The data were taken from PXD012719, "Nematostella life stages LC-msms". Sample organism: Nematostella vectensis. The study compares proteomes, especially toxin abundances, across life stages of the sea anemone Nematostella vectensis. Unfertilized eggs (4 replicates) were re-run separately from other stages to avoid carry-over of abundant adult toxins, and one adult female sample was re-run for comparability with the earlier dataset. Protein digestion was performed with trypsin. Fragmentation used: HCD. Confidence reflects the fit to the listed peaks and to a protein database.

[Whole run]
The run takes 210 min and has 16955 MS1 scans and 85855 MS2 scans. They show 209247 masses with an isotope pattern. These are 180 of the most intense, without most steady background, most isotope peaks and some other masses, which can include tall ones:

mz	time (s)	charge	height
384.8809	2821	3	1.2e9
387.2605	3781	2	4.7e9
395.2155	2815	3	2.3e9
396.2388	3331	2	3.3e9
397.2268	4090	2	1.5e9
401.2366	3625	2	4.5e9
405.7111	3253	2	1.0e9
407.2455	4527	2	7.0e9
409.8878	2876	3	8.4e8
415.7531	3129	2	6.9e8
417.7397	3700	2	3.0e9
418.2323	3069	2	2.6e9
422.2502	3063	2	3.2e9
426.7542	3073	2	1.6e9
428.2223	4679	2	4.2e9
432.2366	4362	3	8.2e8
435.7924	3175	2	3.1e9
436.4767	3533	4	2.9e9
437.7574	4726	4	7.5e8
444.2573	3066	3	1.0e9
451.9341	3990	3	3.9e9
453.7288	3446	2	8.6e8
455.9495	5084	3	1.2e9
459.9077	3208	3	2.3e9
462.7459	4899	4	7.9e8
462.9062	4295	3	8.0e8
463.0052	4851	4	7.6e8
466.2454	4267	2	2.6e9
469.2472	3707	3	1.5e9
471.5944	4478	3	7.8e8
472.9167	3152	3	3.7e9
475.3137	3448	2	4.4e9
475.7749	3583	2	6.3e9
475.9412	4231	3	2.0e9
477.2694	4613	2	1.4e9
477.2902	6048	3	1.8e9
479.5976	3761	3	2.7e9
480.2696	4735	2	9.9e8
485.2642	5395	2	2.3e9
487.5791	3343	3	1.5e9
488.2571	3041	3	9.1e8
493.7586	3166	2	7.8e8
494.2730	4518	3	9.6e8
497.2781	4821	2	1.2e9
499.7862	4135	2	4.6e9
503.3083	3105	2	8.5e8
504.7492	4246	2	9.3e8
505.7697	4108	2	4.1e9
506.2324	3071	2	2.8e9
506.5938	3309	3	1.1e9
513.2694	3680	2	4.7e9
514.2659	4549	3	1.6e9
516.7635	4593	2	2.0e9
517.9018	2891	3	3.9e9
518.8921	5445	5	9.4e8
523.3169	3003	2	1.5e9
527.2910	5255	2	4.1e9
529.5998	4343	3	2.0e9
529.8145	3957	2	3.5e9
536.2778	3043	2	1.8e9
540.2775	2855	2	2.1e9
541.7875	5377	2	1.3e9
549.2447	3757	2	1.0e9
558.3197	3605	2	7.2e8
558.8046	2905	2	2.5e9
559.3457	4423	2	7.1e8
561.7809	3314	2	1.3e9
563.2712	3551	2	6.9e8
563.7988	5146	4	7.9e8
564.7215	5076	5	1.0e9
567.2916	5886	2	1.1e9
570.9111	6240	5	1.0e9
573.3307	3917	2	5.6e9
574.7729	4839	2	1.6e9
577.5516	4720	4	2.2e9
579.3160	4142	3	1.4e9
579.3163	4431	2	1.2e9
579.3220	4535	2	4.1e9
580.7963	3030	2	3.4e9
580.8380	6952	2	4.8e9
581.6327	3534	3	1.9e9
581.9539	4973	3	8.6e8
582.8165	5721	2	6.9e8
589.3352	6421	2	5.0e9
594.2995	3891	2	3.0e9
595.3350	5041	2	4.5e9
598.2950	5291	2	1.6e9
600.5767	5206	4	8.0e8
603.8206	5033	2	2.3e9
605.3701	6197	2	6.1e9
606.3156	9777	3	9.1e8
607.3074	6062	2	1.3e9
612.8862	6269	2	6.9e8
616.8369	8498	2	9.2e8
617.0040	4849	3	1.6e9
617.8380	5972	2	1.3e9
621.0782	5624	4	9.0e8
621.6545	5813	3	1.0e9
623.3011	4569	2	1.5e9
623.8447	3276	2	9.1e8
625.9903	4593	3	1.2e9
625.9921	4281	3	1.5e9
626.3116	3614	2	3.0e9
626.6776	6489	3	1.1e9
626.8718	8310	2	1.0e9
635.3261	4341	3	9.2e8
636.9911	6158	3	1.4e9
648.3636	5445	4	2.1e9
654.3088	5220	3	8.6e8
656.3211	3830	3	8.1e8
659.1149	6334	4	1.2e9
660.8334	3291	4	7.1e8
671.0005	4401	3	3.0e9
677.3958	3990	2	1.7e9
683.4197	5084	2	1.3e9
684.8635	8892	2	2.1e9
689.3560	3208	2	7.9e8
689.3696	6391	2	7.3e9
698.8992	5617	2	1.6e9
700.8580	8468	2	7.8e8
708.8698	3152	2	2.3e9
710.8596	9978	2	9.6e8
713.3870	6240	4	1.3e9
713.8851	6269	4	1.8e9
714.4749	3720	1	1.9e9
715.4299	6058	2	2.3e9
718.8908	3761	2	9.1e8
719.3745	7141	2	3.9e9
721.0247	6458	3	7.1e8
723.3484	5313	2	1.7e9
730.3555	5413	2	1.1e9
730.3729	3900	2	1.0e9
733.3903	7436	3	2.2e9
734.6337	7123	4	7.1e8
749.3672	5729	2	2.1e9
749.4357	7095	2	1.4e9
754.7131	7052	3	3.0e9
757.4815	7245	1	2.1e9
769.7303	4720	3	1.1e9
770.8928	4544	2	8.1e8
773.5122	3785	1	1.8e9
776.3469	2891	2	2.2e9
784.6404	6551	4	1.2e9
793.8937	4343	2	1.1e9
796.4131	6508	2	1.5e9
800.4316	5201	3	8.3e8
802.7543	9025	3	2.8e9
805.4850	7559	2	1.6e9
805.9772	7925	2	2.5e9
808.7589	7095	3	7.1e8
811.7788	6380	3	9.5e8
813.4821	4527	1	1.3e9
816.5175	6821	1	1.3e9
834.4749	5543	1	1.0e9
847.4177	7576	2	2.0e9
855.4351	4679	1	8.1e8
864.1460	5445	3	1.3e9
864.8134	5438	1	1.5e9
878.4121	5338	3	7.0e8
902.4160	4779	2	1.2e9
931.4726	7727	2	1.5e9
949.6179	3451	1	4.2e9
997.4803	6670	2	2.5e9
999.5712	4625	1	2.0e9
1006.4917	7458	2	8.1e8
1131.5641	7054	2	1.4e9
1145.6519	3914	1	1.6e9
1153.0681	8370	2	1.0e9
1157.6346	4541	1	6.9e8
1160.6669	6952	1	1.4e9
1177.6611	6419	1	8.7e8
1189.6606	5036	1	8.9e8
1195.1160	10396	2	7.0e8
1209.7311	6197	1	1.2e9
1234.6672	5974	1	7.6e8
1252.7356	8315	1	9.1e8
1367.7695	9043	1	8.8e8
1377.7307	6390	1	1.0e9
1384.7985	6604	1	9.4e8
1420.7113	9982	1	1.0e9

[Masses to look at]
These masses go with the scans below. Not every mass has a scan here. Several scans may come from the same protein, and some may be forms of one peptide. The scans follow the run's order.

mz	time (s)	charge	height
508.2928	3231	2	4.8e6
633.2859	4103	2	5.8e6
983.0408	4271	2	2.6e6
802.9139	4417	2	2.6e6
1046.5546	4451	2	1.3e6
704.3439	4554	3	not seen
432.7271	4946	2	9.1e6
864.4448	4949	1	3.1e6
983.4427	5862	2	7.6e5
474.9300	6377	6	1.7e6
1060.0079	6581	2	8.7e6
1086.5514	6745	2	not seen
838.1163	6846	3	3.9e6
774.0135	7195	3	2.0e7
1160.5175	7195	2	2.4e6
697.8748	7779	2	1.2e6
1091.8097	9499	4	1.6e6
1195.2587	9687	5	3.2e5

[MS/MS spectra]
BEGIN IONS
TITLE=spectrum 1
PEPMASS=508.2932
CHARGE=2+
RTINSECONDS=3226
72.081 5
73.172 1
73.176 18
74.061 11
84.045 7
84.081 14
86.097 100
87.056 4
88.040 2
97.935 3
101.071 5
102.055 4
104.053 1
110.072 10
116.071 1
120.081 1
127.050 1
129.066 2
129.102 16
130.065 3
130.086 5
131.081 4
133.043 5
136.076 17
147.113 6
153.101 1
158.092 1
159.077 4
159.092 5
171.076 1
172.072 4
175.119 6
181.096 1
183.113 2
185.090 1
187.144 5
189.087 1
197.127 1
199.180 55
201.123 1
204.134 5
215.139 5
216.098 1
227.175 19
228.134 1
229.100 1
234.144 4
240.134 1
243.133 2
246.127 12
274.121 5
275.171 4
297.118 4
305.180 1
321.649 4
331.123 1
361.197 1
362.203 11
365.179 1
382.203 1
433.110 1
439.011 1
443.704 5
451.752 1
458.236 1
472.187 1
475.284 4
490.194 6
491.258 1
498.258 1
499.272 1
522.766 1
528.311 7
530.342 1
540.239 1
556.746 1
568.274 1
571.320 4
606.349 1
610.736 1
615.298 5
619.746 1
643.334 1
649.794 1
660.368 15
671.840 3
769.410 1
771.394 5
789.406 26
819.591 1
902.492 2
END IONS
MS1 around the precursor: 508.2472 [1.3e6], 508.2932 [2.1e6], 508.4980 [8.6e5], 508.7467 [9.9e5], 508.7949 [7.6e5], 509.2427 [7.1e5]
Fragment annotation: 84.045 [imm E-H2O] | 84.081 [imm K-NH3] | 86.097 [imm L/I] | 101.071 [imm Q] | 102.055 [imm E] | 129.066 [int. AG] | 129.102 [y1-H2O] | 130.086 [y1-NH3] | 131.081 [int. SA-CO] | 147.113 [y1] | 159.077 [int. SA] | 183.113 [int. IS-H2O] | 199.180 [a2] | 201.123 [int. IS] | 204.134 [y2] | 215.139 [int. LE-CO] | 216.098 [int. SAG] | 227.175 [b2] | 243.133 [int. LE] | 275.171 [y3] | 362.203 [y4] | 451.752 [y9^2+] | 475.284 [y5] | 643.334 [y7-NH3] | 660.368 [y7] | 771.394 [y8-H2O] | 789.406 [y8] | 902.492 [y9]
Peptide candidates:
1. LLEGQISAGK	0.99
Protein: protein disulfide-isomerase (NEMVEDRAFT_v1g239368, A7RMG9)

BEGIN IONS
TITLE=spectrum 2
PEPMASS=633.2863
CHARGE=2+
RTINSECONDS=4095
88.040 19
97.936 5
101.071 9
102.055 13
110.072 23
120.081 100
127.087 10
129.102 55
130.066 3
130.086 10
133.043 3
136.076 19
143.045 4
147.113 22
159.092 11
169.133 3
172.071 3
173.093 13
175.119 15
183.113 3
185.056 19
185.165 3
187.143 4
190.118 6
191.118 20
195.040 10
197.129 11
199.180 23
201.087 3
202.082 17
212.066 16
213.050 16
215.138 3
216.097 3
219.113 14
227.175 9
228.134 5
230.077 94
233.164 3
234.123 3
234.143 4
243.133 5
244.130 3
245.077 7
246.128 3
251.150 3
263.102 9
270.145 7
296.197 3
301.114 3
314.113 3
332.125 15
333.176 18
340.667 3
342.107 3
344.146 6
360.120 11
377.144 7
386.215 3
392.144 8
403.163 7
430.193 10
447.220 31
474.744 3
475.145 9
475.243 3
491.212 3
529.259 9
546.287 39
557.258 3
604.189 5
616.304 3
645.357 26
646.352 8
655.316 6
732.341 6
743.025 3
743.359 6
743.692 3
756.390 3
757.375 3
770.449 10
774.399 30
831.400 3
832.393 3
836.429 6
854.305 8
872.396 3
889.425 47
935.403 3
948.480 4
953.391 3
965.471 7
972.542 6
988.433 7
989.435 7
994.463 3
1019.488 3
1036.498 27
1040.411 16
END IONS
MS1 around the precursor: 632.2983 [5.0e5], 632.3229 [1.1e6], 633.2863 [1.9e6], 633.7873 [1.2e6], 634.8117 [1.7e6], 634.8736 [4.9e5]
Fragment annotation: 88.040 [a1] | 102.055 [imm E] | 120.081 [imm F] | 129.102 [y1-H2O] | 130.086 [y1-NH3] | 147.113 [y1] | 172.071 [int. NG] | 202.082 [a2] | 212.066 [b2-H2O] | 213.050 [b2-NH3] | 230.077 [b2] | 245.077 [int. DE] | 263.102 [int. FD] | 301.114 [int. NGE] | 333.176 [y3] | 344.146 [int. DEV] | 360.120 [b3-NH3] | 377.144 [b3] | 392.144 [int. FDE] | 430.193 [y4-NH3] | 447.220 [y4] | 475.145 [b4-NH3] | 491.212 [int. FDEV] | 529.259 [y5-NH3] | 546.287 [y5] | 604.189 [b5-NH3] | 645.357 [y6] | 756.390 [y7-H2O] | 757.375 [y7-NH3] | 774.399 [y7] | 872.396 [y8-NH3] | 889.425 [y8] | 1036.498 [y9]
Peptide candidates:
1. DNFDEVVNGEK	0.99
Protein: protein disulfide-isomerase (NEMVEDRAFT_v1g239368, A7RMG9)

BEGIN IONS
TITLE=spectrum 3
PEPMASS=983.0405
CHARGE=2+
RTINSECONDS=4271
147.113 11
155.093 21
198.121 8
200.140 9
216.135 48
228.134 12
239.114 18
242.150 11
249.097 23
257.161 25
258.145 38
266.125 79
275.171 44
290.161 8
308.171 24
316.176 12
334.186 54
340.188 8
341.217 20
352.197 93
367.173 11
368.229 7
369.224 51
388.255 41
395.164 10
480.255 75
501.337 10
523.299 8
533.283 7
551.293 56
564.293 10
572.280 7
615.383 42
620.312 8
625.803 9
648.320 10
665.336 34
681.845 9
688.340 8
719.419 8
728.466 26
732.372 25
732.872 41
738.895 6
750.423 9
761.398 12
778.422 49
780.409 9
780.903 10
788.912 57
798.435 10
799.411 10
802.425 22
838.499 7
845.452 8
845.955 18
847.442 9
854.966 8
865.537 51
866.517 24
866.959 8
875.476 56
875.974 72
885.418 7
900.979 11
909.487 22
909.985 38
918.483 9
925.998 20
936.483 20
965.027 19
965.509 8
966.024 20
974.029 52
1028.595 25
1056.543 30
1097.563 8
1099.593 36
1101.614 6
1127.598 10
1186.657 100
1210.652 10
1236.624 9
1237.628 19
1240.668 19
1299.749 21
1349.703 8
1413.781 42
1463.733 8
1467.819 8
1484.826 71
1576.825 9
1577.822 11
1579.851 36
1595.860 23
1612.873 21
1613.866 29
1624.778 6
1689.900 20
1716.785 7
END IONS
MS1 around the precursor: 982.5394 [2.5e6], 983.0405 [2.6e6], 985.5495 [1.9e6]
Fragment annotation: 147.113 [y1] | 200.140 [int. NI-CO] | 228.134 [int. NI] | 239.114 [int. TH] | 242.150 [int. LQ] | 257.161 [y2-H2O] | 258.145 [y2-NH3] | 266.125 [int. HQ] | 275.171 [y2] | 334.186 [b3-H2O] | 341.217 [int. LNL] | 352.197 [b3] | 367.173 [int. THQ] | 388.255 [y3] | 480.255 [b4] | 501.337 [y4] | 523.299 [a5] | 533.283 [b5-H2O] | 551.293 [b5] | 615.383 [y5] | 648.320 [b6-NH3] | 665.336 [b6] | 728.466 [y6] | 732.372 [b13^2+] | 732.872 [b13^2+ isotope] | 750.423 [a7] | 761.398 [b7-NH3] | 778.422 [b7] | 780.409 [b14-NH3^2+] | 788.912 [b14^2+] | 798.435 [y14-NH3^2+] | 845.452 [b15^2+] | 845.955 [b15^2+ isotope] | 847.442 [b8-H2O] | 865.537 [y7] | 866.959 [y15-NH3^2+] | 875.476 [y15^2+] | 875.974 [y15^2+ isotope] | 900.979 [b16-NH3^2+] | 909.487 [b16^2+] | 909.985 [b16^2+ isotope] | 918.483 [b9-H2O] | 925.998 [y16^2+] | 936.483 [b9] | 974.029 [p-NH3^2+] | 1028.595 [y8] | 1186.657 [y10] | 1236.624 [b11] | 1237.628 [b11 isotope] | 1299.749 [y11] | 1349.703 [b12] | 1413.781 [y12] | 1463.733 [b13] | 1467.819 [y13-NH3] | 1484.826 [y13] | 1576.825 [b14] | 1577.822 [b14 isotope] | 1595.860 [y14-NH3] | 1612.873 [y14] | 1613.866 [y14 isotope] | 1689.900 [b15]
Peptide candidates:
1. LTHQANISAYHLNLLQK at M+1	0.90
Protein: Transient receptor potential cation channel subfamily M member 2 (NEMVEDRAFT_v1g205845, A7S2N1)

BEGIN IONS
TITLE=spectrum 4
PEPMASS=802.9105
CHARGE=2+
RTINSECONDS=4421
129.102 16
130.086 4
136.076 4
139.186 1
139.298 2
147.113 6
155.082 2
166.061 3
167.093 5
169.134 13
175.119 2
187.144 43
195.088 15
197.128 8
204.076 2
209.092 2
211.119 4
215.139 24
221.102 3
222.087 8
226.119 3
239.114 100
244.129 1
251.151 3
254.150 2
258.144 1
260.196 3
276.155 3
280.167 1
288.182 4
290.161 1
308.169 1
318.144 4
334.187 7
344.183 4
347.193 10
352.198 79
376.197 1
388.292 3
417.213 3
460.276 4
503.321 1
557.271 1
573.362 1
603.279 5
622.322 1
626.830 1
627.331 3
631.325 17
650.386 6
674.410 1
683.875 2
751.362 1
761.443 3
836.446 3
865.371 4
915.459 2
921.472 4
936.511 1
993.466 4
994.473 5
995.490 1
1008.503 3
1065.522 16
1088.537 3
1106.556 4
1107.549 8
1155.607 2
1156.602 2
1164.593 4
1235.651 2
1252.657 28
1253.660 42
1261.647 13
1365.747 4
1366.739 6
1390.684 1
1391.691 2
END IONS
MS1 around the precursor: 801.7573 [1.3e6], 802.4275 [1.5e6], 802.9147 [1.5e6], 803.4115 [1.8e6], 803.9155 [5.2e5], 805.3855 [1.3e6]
Fragment annotation: 129.102 [y1-H2O] | 130.086 [y1-NH3] | 147.113 [y1] | 187.144 [a2] | 197.128 [b2-H2O] | 215.139 [b2] | 226.119 [int. VGS-H2O] | 244.129 [int. VGS] | 254.150 [int. PVG] | 258.144 [y2-H2O] | 276.155 [y2] | 344.183 [b3] | 347.193 [y3] | 460.276 [y4] | 573.362 [y5] | 622.322 [y12-H2O^2+] | 631.325 [y12^2+] | 674.410 [y6] | 761.443 [y7] | 921.472 [y8] | 1008.503 [y9] | 1065.522 [y10] | 1164.593 [y11] | 1261.647 [y12] | 1390.684 [y13] | 1391.691 [y13 isotope]
Peptide candidates:
1. TIEPVGSC[+57.0215]STLIAEK	0.99
Protein: Uncharacterized protein (NEMVEDRAFT_v1g113641, A7SCR9)
Another precursor seems to contribute: THLPGYVADFDKIK (2+, m/z 802.42): 239.114 [b2] | 260.196 [y2] | 352.198 [b3] | 388.292 [y3] | 503.321 [y4] | 650.386 [y5] | 836.446 [y7] | 1155.607 [y10] | 1252.657 [y11] | 1365.747 [y12]

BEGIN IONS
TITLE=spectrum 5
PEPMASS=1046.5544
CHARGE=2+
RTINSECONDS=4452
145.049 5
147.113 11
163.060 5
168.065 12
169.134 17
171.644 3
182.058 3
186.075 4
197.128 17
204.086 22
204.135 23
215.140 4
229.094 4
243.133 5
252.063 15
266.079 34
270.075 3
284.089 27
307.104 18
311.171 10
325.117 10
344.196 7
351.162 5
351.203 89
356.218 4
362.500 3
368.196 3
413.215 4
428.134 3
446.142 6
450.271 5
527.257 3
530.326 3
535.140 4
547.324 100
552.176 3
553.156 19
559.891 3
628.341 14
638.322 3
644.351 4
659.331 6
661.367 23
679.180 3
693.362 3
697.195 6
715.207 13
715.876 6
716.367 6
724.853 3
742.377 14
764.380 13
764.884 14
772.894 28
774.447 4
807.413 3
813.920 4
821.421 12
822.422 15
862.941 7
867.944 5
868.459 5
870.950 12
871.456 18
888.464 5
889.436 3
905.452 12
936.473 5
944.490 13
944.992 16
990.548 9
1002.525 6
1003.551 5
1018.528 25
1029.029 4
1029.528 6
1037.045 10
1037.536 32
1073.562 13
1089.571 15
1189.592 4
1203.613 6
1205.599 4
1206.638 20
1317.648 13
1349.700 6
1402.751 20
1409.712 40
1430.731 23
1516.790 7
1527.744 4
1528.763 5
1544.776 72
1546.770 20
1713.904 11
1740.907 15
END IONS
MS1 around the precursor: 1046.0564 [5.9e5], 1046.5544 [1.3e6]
Fragment annotation: 147.113 [y1] | 169.134 [int. PV-CO] | 197.128 [int. PV] | 204.135 [y2] | 229.094 [int. NN] | 311.171 [int. NPV] | 344.196 [int. PVF] | 351.203 [y3] | 413.215 [int. IANN] | 450.271 [y4] | 547.324 [y5] | 628.341 [b5] | 644.351 [y6-NH3] | 659.331 [b11^2+] | 661.367 [y6] | 715.876 [b12^2+] | 742.377 [b6] | 764.380 [b13-NH3^2+] | 764.884 [b13-NH3^2+ isotope] | 772.894 [b13^2+] | 774.447 [y7] | 821.421 [b14^2+] | 867.944 [y15^2+] | 870.950 [b15^2+] | 871.456 [y8-NH3] | 905.452 [b7] | 944.490 [b16^2+] | 944.992 [b16^2+ isotope] | 1002.525 [y9] | 1018.528 [b8] | 1037.045 [p-H2O^2+] | 1037.536 [p-NH3^2+] | 1073.562 [y10] | 1089.571 [b9] | 1203.613 [b10] | 1317.648 [b11] | 1349.700 [y12] | 1402.751 [a12] | 1430.731 [b12] | 1516.790 [a13] | 1527.744 [b13-NH3] | 1544.776 [b13] | 1740.907 [b15]
Peptide candidates:
1. IKDRDNYIANNLNPVFGK at M+1	0.99
Protein: C2 domain-containing protein (NEMVEDRAFT_v1g225466, A7TD10)

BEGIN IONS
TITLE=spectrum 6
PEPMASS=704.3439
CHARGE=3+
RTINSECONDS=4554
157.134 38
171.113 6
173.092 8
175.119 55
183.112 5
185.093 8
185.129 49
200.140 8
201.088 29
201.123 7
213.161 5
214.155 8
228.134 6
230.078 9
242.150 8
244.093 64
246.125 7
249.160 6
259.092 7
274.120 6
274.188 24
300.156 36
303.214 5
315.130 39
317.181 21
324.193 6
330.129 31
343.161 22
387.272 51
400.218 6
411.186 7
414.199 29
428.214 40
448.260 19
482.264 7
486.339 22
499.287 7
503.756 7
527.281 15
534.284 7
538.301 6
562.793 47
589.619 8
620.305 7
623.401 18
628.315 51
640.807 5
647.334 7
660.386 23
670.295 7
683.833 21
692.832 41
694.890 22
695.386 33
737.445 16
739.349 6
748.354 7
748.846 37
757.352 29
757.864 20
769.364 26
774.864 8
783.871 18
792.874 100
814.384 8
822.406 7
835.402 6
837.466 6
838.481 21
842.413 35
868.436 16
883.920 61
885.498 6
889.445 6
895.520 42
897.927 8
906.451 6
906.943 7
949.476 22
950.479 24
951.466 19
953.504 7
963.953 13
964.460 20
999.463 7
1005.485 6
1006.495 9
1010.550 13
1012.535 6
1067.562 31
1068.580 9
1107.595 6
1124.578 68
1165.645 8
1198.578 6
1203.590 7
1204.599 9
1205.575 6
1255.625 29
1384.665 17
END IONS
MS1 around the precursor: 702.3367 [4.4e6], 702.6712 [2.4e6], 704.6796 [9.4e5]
Fragment annotation: 157.134 [a2] | 171.113 [int. VA] | 173.092 [int. AE-CO] | 175.119 [y1] | 185.129 [b2] | 200.140 [int. QV-CO] | 201.088 [int. AE] | 213.161 [int. VL] | 228.134 [int. QV] | 230.078 [int. GGD] | 244.093 [int. DQ] | 259.092 [int. EE] | 274.188 [y2] | 300.156 [b3] | 315.130 [int. ADQ] | 330.129 [int. AEE] | 343.161 [int. DQV] | 387.272 [y3] | 400.218 [a4] | 411.186 [b4-NH3] | 414.199 [int. ADQV] | 428.214 [b4] | 448.260 [y8^2+] | 486.339 [y4] | 499.287 [a5] | 527.281 [b5] | 534.284 [y10^2+] | 562.793 [y11^2+] | 623.401 [y5] | 628.315 [y12^2+] | 683.833 [y13-H2O^2+] | 692.832 [y13^2+] | 737.445 [y6] | 748.354 [y14-H2O^2+] | 748.846 [y14-NH3^2+] | 757.352 [y14^2+] | 783.871 [y15-H2O^2+] | 792.874 [y15^2+] | 838.481 [y7] | 842.413 [y16^2+] | 895.520 [y8] | 897.927 [y17-NH3^2+] | 906.451 [y17^2+] | 963.953 [y18^2+] | 964.460 [y18^2+ isotope] | 999.463 [y19^2+] | 1010.550 [y9] | 1067.562 [y10] | 1124.578 [y11] | 1255.625 [y12] | 1384.665 [y13]
Peptide candidates:
1. IADQVAEEMGGDGTNHVLVR	0.99
Protein: Intraflagellar transport protein 172 homolog (NEMVEDRAFT_v1g169781, A7SES7)

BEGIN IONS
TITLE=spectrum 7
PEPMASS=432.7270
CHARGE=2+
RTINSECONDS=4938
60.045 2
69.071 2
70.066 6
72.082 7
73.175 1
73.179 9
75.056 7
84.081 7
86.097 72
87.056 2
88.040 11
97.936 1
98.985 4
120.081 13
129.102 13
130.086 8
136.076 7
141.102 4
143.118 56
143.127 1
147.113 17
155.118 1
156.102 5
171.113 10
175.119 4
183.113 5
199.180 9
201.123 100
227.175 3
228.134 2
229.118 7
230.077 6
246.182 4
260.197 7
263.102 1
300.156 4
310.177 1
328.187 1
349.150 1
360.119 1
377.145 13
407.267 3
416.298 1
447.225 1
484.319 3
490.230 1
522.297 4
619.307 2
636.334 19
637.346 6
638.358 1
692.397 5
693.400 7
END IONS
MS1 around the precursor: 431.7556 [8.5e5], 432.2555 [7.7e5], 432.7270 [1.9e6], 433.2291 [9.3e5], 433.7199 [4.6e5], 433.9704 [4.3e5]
Fragment annotation: 84.081 [imm K-NH3] | 86.097 [imm L/I] | 87.056 [imm N] | 88.040 [a1] | 120.081 [imm F] | 129.102 [y1-H2O] | 130.086 [y1-NH3] | 147.113 [y1] | 201.123 [a2] | 228.134 [int. IN] | 229.118 [b2] | 230.077 [int. ND] | 260.197 [y2] | 263.102 [int. DF] | 377.145 [int. NDF] | 407.267 [y3] | 490.230 [int. INDF] | 522.297 [y4] | 619.307 [y5-NH3] | 636.334 [y5]
Peptide candidates:
1. DINDFIK	0.99
Protein: protein disulfide-isomerase (NEMVEDRAFT_v1g239368, A7RMG9)

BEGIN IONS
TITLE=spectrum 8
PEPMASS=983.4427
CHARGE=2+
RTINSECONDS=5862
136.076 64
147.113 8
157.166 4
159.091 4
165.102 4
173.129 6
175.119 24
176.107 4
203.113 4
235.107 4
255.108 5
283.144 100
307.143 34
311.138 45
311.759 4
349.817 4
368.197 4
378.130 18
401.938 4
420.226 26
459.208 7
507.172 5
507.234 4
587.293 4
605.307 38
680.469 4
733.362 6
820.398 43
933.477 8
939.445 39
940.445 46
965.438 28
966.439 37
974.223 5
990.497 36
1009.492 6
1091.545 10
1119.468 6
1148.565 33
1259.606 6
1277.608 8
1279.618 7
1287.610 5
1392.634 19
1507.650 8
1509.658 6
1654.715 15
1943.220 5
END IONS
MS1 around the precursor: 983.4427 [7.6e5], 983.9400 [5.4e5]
Fragment annotation: 136.076 [imm Y] | 147.113 [y1] | 283.144 [a2] | 307.143 [y2] | 311.138 [b2] | 378.130 [int. FDD] | 420.226 [y3] | 507.172 [int. FDDE] | 605.307 [y5] | 733.362 [y6] | 820.398 [y7] | 933.477 [y8] | 990.497 [y9] | 1091.545 [y10] | 1148.565 [y11] | 1259.606 [y12-H2O] | 1277.608 [y12] | 1392.634 [y13] | 1507.650 [y14] | 1654.715 [y15]
Peptide candidates:
1. YFFDDEGTGLSQGQLC[+57.0215]K at M+1	0.99
Protein: Intraflagellar transport protein 172 homolog (NEMVEDRAFT_v1g169781, A7SES7)

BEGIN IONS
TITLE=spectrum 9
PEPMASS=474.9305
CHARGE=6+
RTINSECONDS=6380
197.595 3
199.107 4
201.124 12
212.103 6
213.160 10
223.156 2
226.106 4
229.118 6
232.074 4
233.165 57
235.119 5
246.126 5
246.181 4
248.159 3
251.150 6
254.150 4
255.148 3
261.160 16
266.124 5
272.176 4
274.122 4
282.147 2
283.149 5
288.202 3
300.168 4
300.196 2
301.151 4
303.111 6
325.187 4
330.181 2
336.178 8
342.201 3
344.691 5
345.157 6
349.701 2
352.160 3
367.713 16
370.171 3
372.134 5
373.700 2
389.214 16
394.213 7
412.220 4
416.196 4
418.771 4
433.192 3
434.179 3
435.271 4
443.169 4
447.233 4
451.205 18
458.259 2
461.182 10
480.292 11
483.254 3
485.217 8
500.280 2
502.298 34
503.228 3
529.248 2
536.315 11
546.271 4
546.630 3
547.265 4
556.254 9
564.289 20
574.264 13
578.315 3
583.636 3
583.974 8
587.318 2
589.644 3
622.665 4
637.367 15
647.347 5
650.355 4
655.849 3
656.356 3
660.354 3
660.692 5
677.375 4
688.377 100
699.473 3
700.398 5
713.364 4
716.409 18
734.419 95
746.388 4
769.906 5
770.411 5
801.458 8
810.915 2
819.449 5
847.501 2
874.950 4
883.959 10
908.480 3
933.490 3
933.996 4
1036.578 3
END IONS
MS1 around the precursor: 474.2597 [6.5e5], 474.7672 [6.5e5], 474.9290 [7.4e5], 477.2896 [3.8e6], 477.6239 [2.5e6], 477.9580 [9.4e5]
Fragment annotation: 197.595 [b3^2+] | 226.106 [b4^2+] | 246.181 [y2] | 266.124 [b2] | 330.181 [b6-H2O^2+] | 373.700 [b7-H2O^2+] | 433.192 [b4-H2O] | 434.179 [b4-NH3] | 451.205 [b4] | 480.292 [y4] | 546.271 [b5-H2O] | 546.630 [y14^3+] | 547.265 [b5-NH3] | 564.289 [b5] | 578.315 [y10-H2O^2+] | 587.318 [y10^2+] | 589.644 [y15^3+] | 622.665 [y16^3+] | 655.849 [y11^2+] | 656.356 [y11^2+ isotope] | 660.354 [y17^3+] | 660.692 [y17^3+ isotope] | 677.375 [b6] | 700.398 [b13-NH3^2+] | 713.364 [y12^2+] | 746.388 [b7-H2O] | 769.906 [y13^2+] | 770.411 [y13^2+ isotope] | 819.449 [y14^2+] | 874.950 [y15-H2O^2+] | 883.959 [y15^2+] | 908.480 [y8] | 933.490 [y16^2+] | 933.996 [y16^2+ isotope] | 1036.578 [y9]
Peptide candidates:
1. HQQGLISVLVEVIDHHKDELAPHVK at M+3	0.99
Protein: Uncharacterized protein (NEMVEDRAFT_v1g113641, A7SCR9)

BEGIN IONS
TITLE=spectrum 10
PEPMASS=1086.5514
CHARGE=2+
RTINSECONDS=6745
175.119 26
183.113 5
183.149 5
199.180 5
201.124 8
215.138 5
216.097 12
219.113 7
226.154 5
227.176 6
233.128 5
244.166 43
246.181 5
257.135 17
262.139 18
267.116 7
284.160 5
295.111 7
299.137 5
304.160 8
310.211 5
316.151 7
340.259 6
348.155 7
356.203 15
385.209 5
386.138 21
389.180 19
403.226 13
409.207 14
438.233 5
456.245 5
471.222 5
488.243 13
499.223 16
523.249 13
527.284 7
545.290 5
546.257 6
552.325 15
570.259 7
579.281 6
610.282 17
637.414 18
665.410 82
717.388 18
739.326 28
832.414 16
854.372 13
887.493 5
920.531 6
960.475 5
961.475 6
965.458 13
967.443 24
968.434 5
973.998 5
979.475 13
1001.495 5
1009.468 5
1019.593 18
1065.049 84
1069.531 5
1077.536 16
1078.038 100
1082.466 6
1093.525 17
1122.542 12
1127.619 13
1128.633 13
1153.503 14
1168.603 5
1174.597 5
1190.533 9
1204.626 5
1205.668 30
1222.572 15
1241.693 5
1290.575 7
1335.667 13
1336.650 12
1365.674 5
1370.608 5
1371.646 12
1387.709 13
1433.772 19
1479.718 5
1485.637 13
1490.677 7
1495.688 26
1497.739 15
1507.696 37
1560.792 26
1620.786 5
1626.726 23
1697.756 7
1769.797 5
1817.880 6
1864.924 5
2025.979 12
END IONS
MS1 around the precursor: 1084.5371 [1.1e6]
Fragment annotation: 257.135 [b2] | 262.139 [y2] | 310.211 [int. PVI] | 356.203 [b3] | 409.207 [y3] | 523.249 [y4] | 552.325 [b5] | 610.282 [y5] | 637.414 [a6] | 665.410 [b6] | 717.388 [b14^2+] | 739.326 [y6] | 920.531 [b9] | 967.443 [y8] | 1019.593 [b10] | 1077.536 [p-H2O^2+] | 1078.038 [p-NH3^2+] | 1082.466 [y9] | 1153.503 [y10] | 1205.668 [b12] | 1433.772 [b14] | 1490.677 [y14-NH3] | 1507.696 [y14] | 1620.786 [y15] | 2025.979 [b19]
Peptide candidates:
1. [+43.0058]-GRVPVIPSAVADLDESNFDK	0.80
Protein: protein disulfide-isomerase (NEMVEDRAFT_v1g239368, A7RMG9), if the peptide is right

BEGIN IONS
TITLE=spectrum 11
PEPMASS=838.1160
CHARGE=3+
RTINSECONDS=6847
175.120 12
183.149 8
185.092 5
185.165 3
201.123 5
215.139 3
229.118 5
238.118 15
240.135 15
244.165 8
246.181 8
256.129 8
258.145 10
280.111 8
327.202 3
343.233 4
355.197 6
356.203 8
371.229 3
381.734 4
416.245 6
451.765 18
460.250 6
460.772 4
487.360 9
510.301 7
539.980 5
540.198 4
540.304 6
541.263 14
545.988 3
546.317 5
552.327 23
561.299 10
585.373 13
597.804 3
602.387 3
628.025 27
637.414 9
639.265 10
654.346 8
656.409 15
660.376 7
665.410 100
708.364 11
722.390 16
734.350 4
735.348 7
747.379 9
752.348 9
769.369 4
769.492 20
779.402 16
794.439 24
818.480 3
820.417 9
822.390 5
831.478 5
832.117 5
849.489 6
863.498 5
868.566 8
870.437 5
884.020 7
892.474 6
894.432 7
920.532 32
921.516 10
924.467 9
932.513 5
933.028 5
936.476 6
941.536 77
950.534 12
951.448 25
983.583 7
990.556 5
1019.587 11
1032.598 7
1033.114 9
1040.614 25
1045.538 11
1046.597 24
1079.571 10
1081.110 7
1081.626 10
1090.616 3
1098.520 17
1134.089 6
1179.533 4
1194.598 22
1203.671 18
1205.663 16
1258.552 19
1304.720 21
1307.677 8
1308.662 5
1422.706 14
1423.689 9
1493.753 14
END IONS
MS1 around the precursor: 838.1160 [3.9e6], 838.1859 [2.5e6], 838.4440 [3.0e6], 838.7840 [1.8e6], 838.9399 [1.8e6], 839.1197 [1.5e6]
Fragment annotation: 238.118 [int. PSA-H2O] | 240.135 [int. SAV-H2O] | 246.181 [y2] | 256.129 [int. PSA] | 258.145 [int. SAV] | 355.197 [int. PSAV] | 356.203 [b3] | 381.734 [b7^2+] | 416.245 [b8-H2O^2+] | 451.765 [b9-H2O^2+] | 460.772 [b9^2+] | 487.360 [y4] | 510.301 [b10^2+] | 541.263 [int. PSAVAD] | 552.327 [b5] | 597.804 [y10^2+] | 602.387 [y5] | 637.414 [a6] | 654.346 [y11^2+] | 665.410 [b6] | 747.379 [y13^2+] | 831.478 [b8-H2O] | 832.117 [p-H2O^3+] | 849.489 [b8] | 863.498 [y7] | 920.532 [b9] | 924.467 [y17^2+] | 932.513 [y8-H2O] | 950.534 [y8] | 1019.587 [b10] | 1079.571 [y9] | 1134.089 [b21^2+] | 1194.598 [y10] | 1205.663 [b12] | 1307.677 [y11] | 1422.706 [y12] | 1493.753 [y13]
Peptide candidates:
1. [+43.0058]-GRVPVIPSAVADLDESNFDKIVK	0.75
Protein: protein disulfide-isomerase (NEMVEDRAFT_v1g239368, A7RMG9), if the peptide is right

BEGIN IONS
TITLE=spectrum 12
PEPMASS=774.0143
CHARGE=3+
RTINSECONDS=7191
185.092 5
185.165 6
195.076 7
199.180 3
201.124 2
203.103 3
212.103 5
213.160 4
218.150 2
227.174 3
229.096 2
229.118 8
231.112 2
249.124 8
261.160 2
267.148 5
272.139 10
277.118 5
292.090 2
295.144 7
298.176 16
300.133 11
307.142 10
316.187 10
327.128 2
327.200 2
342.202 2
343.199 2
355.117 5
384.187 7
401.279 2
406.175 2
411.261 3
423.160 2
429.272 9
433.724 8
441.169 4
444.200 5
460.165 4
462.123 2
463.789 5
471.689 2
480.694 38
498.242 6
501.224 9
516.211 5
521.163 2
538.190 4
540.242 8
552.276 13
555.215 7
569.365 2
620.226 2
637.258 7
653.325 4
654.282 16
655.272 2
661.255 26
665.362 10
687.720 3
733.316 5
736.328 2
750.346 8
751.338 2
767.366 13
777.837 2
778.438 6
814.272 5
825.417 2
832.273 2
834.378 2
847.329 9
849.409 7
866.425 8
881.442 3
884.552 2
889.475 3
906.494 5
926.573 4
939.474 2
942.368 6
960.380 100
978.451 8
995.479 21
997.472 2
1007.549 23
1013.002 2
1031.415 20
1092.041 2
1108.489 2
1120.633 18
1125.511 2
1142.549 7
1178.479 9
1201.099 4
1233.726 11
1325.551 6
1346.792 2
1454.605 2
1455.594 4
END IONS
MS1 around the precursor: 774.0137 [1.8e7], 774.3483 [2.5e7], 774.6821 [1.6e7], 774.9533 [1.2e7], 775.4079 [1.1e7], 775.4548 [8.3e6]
Fragment annotation: 185.092 [int. AP[+15.9949]] | 185.165 [int. VL-CO] | 195.076 [b2-NH3] | 201.124 [int. VE-CO] | 212.103 [b2] | 213.160 [int. VL] | 229.118 [int. VE] | 249.124 [int. EF-CO] | 267.148 [int. FF-CO] | 272.139 [int. P[+15.9949]W-CO] | 277.118 [int. EF] | 295.144 [int. FF] | 300.133 [int. P[+15.9949]W] | 307.142 [y2] | 327.128 [b3] | 327.200 [int. NVL] | 342.202 [int. LVE] | 355.117 [int. C[+57.0215]GH] | 423.160 [b4-H2O] | 441.169 [b4] | 444.200 [y3] | 460.165 [int. P[+15.9949]WC[+57.0215]] | 480.694 [y7^2+] | 501.224 [y4] | 516.211 [y8^2+] | 538.190 [b5-NH3] | 540.242 [int. PDNNV] | 555.215 [b5] | 637.258 [b6-NH3] | 653.325 [int. PDNNVL] | 654.282 [b6] | 661.255 [y5] | 750.346 [b7-NH3] | 767.366 [b7] | 814.272 [int. P[+15.9949]WC[+57.0215]GHC[+57.0215]] | 847.329 [y6] | 849.409 [b8-NH3] | 866.425 [b8] | 960.380 [y7] | 978.451 [b9-NH3] | 995.479 [b9] | 1031.415 [y8] | 1125.511 [b10-NH3] | 1142.549 [b10] | 1178.479 [y9] | 1325.551 [y10] | 1454.605 [y11]
Peptide candidates:
1. NPDNNVLVEFFAP[+15.9949]WC[+57.0215]GHC[+57.0215]K	0.85
Protein: protein disulfide-isomerase (NEMVEDRAFT_v1g239368, A7RMG9)

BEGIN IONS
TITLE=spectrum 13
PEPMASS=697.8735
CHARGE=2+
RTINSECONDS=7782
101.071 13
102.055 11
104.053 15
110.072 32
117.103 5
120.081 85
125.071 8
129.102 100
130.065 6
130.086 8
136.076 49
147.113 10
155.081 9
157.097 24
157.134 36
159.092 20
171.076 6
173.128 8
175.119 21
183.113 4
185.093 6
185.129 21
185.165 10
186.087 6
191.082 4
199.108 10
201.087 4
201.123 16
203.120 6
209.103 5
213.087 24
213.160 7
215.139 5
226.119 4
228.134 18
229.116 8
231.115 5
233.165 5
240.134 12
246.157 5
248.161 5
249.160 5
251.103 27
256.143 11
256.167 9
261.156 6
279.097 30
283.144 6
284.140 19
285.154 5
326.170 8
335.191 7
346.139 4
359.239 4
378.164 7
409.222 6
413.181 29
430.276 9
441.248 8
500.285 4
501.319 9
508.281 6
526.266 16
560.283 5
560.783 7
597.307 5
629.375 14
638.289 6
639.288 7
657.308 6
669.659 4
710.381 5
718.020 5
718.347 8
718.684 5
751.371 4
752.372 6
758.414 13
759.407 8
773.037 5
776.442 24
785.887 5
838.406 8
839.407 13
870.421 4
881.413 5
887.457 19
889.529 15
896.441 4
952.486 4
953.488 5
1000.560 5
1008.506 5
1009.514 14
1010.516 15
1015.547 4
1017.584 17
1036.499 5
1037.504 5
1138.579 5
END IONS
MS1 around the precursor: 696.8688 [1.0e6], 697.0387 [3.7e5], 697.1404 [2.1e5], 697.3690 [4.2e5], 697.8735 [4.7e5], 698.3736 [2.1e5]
Fragment annotation: 101.071 [imm Q] | 120.081 [imm F] | 136.076 [imm Y] | 175.119 [y1] | 251.103 [a2] | 279.097 [b2] | 378.164 [b3] | 629.375 [y5] | 776.442 [y6] | 889.529 [y7] | 1000.560 [y8-NH3] | 1017.584 [y8]
Peptide candidates:
1. DYVQIFNNILR	0.99
Protein: Mo25-like protein (NEMVEDRAFT_v1g185991, A7S5R7)

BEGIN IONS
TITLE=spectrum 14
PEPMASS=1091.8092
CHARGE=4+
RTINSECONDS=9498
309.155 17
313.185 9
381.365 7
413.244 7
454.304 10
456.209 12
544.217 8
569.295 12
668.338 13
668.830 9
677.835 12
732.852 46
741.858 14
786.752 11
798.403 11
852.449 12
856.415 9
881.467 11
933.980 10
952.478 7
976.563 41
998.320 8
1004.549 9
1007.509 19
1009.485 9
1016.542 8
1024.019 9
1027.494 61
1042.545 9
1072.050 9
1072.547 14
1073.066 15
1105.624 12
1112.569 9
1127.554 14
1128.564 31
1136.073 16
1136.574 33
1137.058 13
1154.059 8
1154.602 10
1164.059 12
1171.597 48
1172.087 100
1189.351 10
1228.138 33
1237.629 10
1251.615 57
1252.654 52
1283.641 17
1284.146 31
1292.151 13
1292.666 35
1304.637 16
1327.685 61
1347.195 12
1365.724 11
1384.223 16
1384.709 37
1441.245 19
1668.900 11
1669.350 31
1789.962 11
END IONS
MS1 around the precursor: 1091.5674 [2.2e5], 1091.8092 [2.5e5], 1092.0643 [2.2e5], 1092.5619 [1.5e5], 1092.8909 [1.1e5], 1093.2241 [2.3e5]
Fragment annotation: 454.304 [b4] | 456.209 [int. EPQT] | 569.295 [int. PQTEL] | 852.449 [y14^2+] | 933.980 [y15^2+] | 976.563 [y8] | 1007.509 [y16^2+] | 1009.485 [b10-H2O] | 1027.494 [b10] | 1072.050 [y17^2+] | 1072.547 [y17^2+ isotope] | 1105.624 [y9] | 1112.569 [y28^3+] | 1127.554 [y18-NH3^2+] | 1136.073 [y18^2+] | 1136.574 [y18^2+ isotope] | 1171.597 [y19^2+] | 1228.138 [y20^2+] | 1283.641 [y21-NH3^2+] | 1284.146 [y21-NH3^2+ isotope] | 1292.151 [y21^2+] | 1327.685 [y22^2+] | 1384.223 [y23^2+]
Peptide candidates:
1. VILQGSGDQEPQTELIAQLAQEFYNSHLFEPLLNNLHR at M+2	0.90
Protein: Mo25-like protein (NEMVEDRAFT_v1g185991, A7S5R7)

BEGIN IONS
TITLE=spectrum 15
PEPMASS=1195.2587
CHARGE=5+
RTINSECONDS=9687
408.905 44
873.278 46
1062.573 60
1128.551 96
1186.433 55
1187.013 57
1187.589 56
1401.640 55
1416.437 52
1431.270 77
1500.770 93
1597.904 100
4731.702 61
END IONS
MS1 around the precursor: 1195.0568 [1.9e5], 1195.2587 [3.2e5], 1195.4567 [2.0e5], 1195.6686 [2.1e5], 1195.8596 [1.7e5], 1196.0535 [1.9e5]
Fragment annotation: none
Peptide candidates: unassigned

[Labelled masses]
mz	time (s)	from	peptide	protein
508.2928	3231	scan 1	LLEGQISAGK	protein disulfide-isomerase (A7RMG9)
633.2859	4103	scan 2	DNFDEVVNGEK	protein disulfide-isomerase (A7RMG9)
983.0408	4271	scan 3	LTHQANISAYHLNLLQK at M+1	Transient receptor potential cation channel subfamily M member 2 (A7S2N1)
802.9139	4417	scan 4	TIEPVGSC[+57.0215]STLIAEK	Uncharacterized protein (A7SCR9)
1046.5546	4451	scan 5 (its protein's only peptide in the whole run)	IKDRDNYIANNLNPVFGK at M+1	C2 domain-containing protein (A7TD10) (rests on one peptide)
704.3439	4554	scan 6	IADQVAEEMGGDGTNHVLVR	Intraflagellar transport protein 172 homolog (A7SES7)
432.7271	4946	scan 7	DINDFIK	protein disulfide-isomerase (A7RMG9)
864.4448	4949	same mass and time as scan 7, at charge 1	DINDFIK	protein disulfide-isomerase (A7RMG9)
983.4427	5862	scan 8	YFFDDEGTGLSQGQLC[+57.0215]K at M+1	Intraflagellar transport protein 172 homolog (A7SES7)
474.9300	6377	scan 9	HQQGLISVLVEVIDHHKDELAPHVK at M+3	Uncharacterized protein (A7SCR9)
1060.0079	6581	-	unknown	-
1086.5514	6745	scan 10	[+43.0058]-GRVPVIPSAVADLDESNFDK (uncertain)	protein disulfide-isomerase (A7RMG9), if the peptide is right
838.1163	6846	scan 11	[+43.0058]-GRVPVIPSAVADLDESNFDKIVK (uncertain)	protein disulfide-isomerase (A7RMG9), if the peptide is right
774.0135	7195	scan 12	NPDNNVLVEFFAP[+15.9949]WC[+57.0215]GHC[+57.0215]K	protein disulfide-isomerase (A7RMG9)
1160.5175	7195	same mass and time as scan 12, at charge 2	NPDNNVLVEFFAP[+15.9949]WC[+57.0215]GHC[+57.0215]K	protein disulfide-isomerase (A7RMG9)
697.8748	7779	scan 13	DYVQIFNNILR	Mo25-like protein (A7S5R7)
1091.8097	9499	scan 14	VILQGSGDQEPQTELIAQLAQEFYNSHLFEPLLNNLHR at M+2	Mo25-like protein (A7S5R7)
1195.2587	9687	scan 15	unknown	-

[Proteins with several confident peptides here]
- Scans 1, 2, 7 and 12: 4 peptides of protein disulfide-isomerase (NEMVEDRAFT_v1g239368, A7RMG9). These scans cover residues 30-40, 117-123, 156-174 and 330-339 of its 363 residues. Scans 10 and 11 may belong here too.
- Scans 4 and 9: 2 peptides of Uncharacterized protein (NEMVEDRAFT_v1g113641, A7SCR9). These scans cover residues 97-121 and 123-137 of its 241 residues.
- Scans 6 and 8: 2 peptides of Intraflagellar transport protein 172 homolog (NEMVEDRAFT_v1g169781, A7SES7). These scans cover residues 180-196 and 664-683 of its 1748 residues.
- Scans 13 and 14: 2 peptides of Mo25-like protein (NEMVEDRAFT_v1g185991, A7S5R7). These scans cover residues 51-88 and 96-106 of its 335 residues.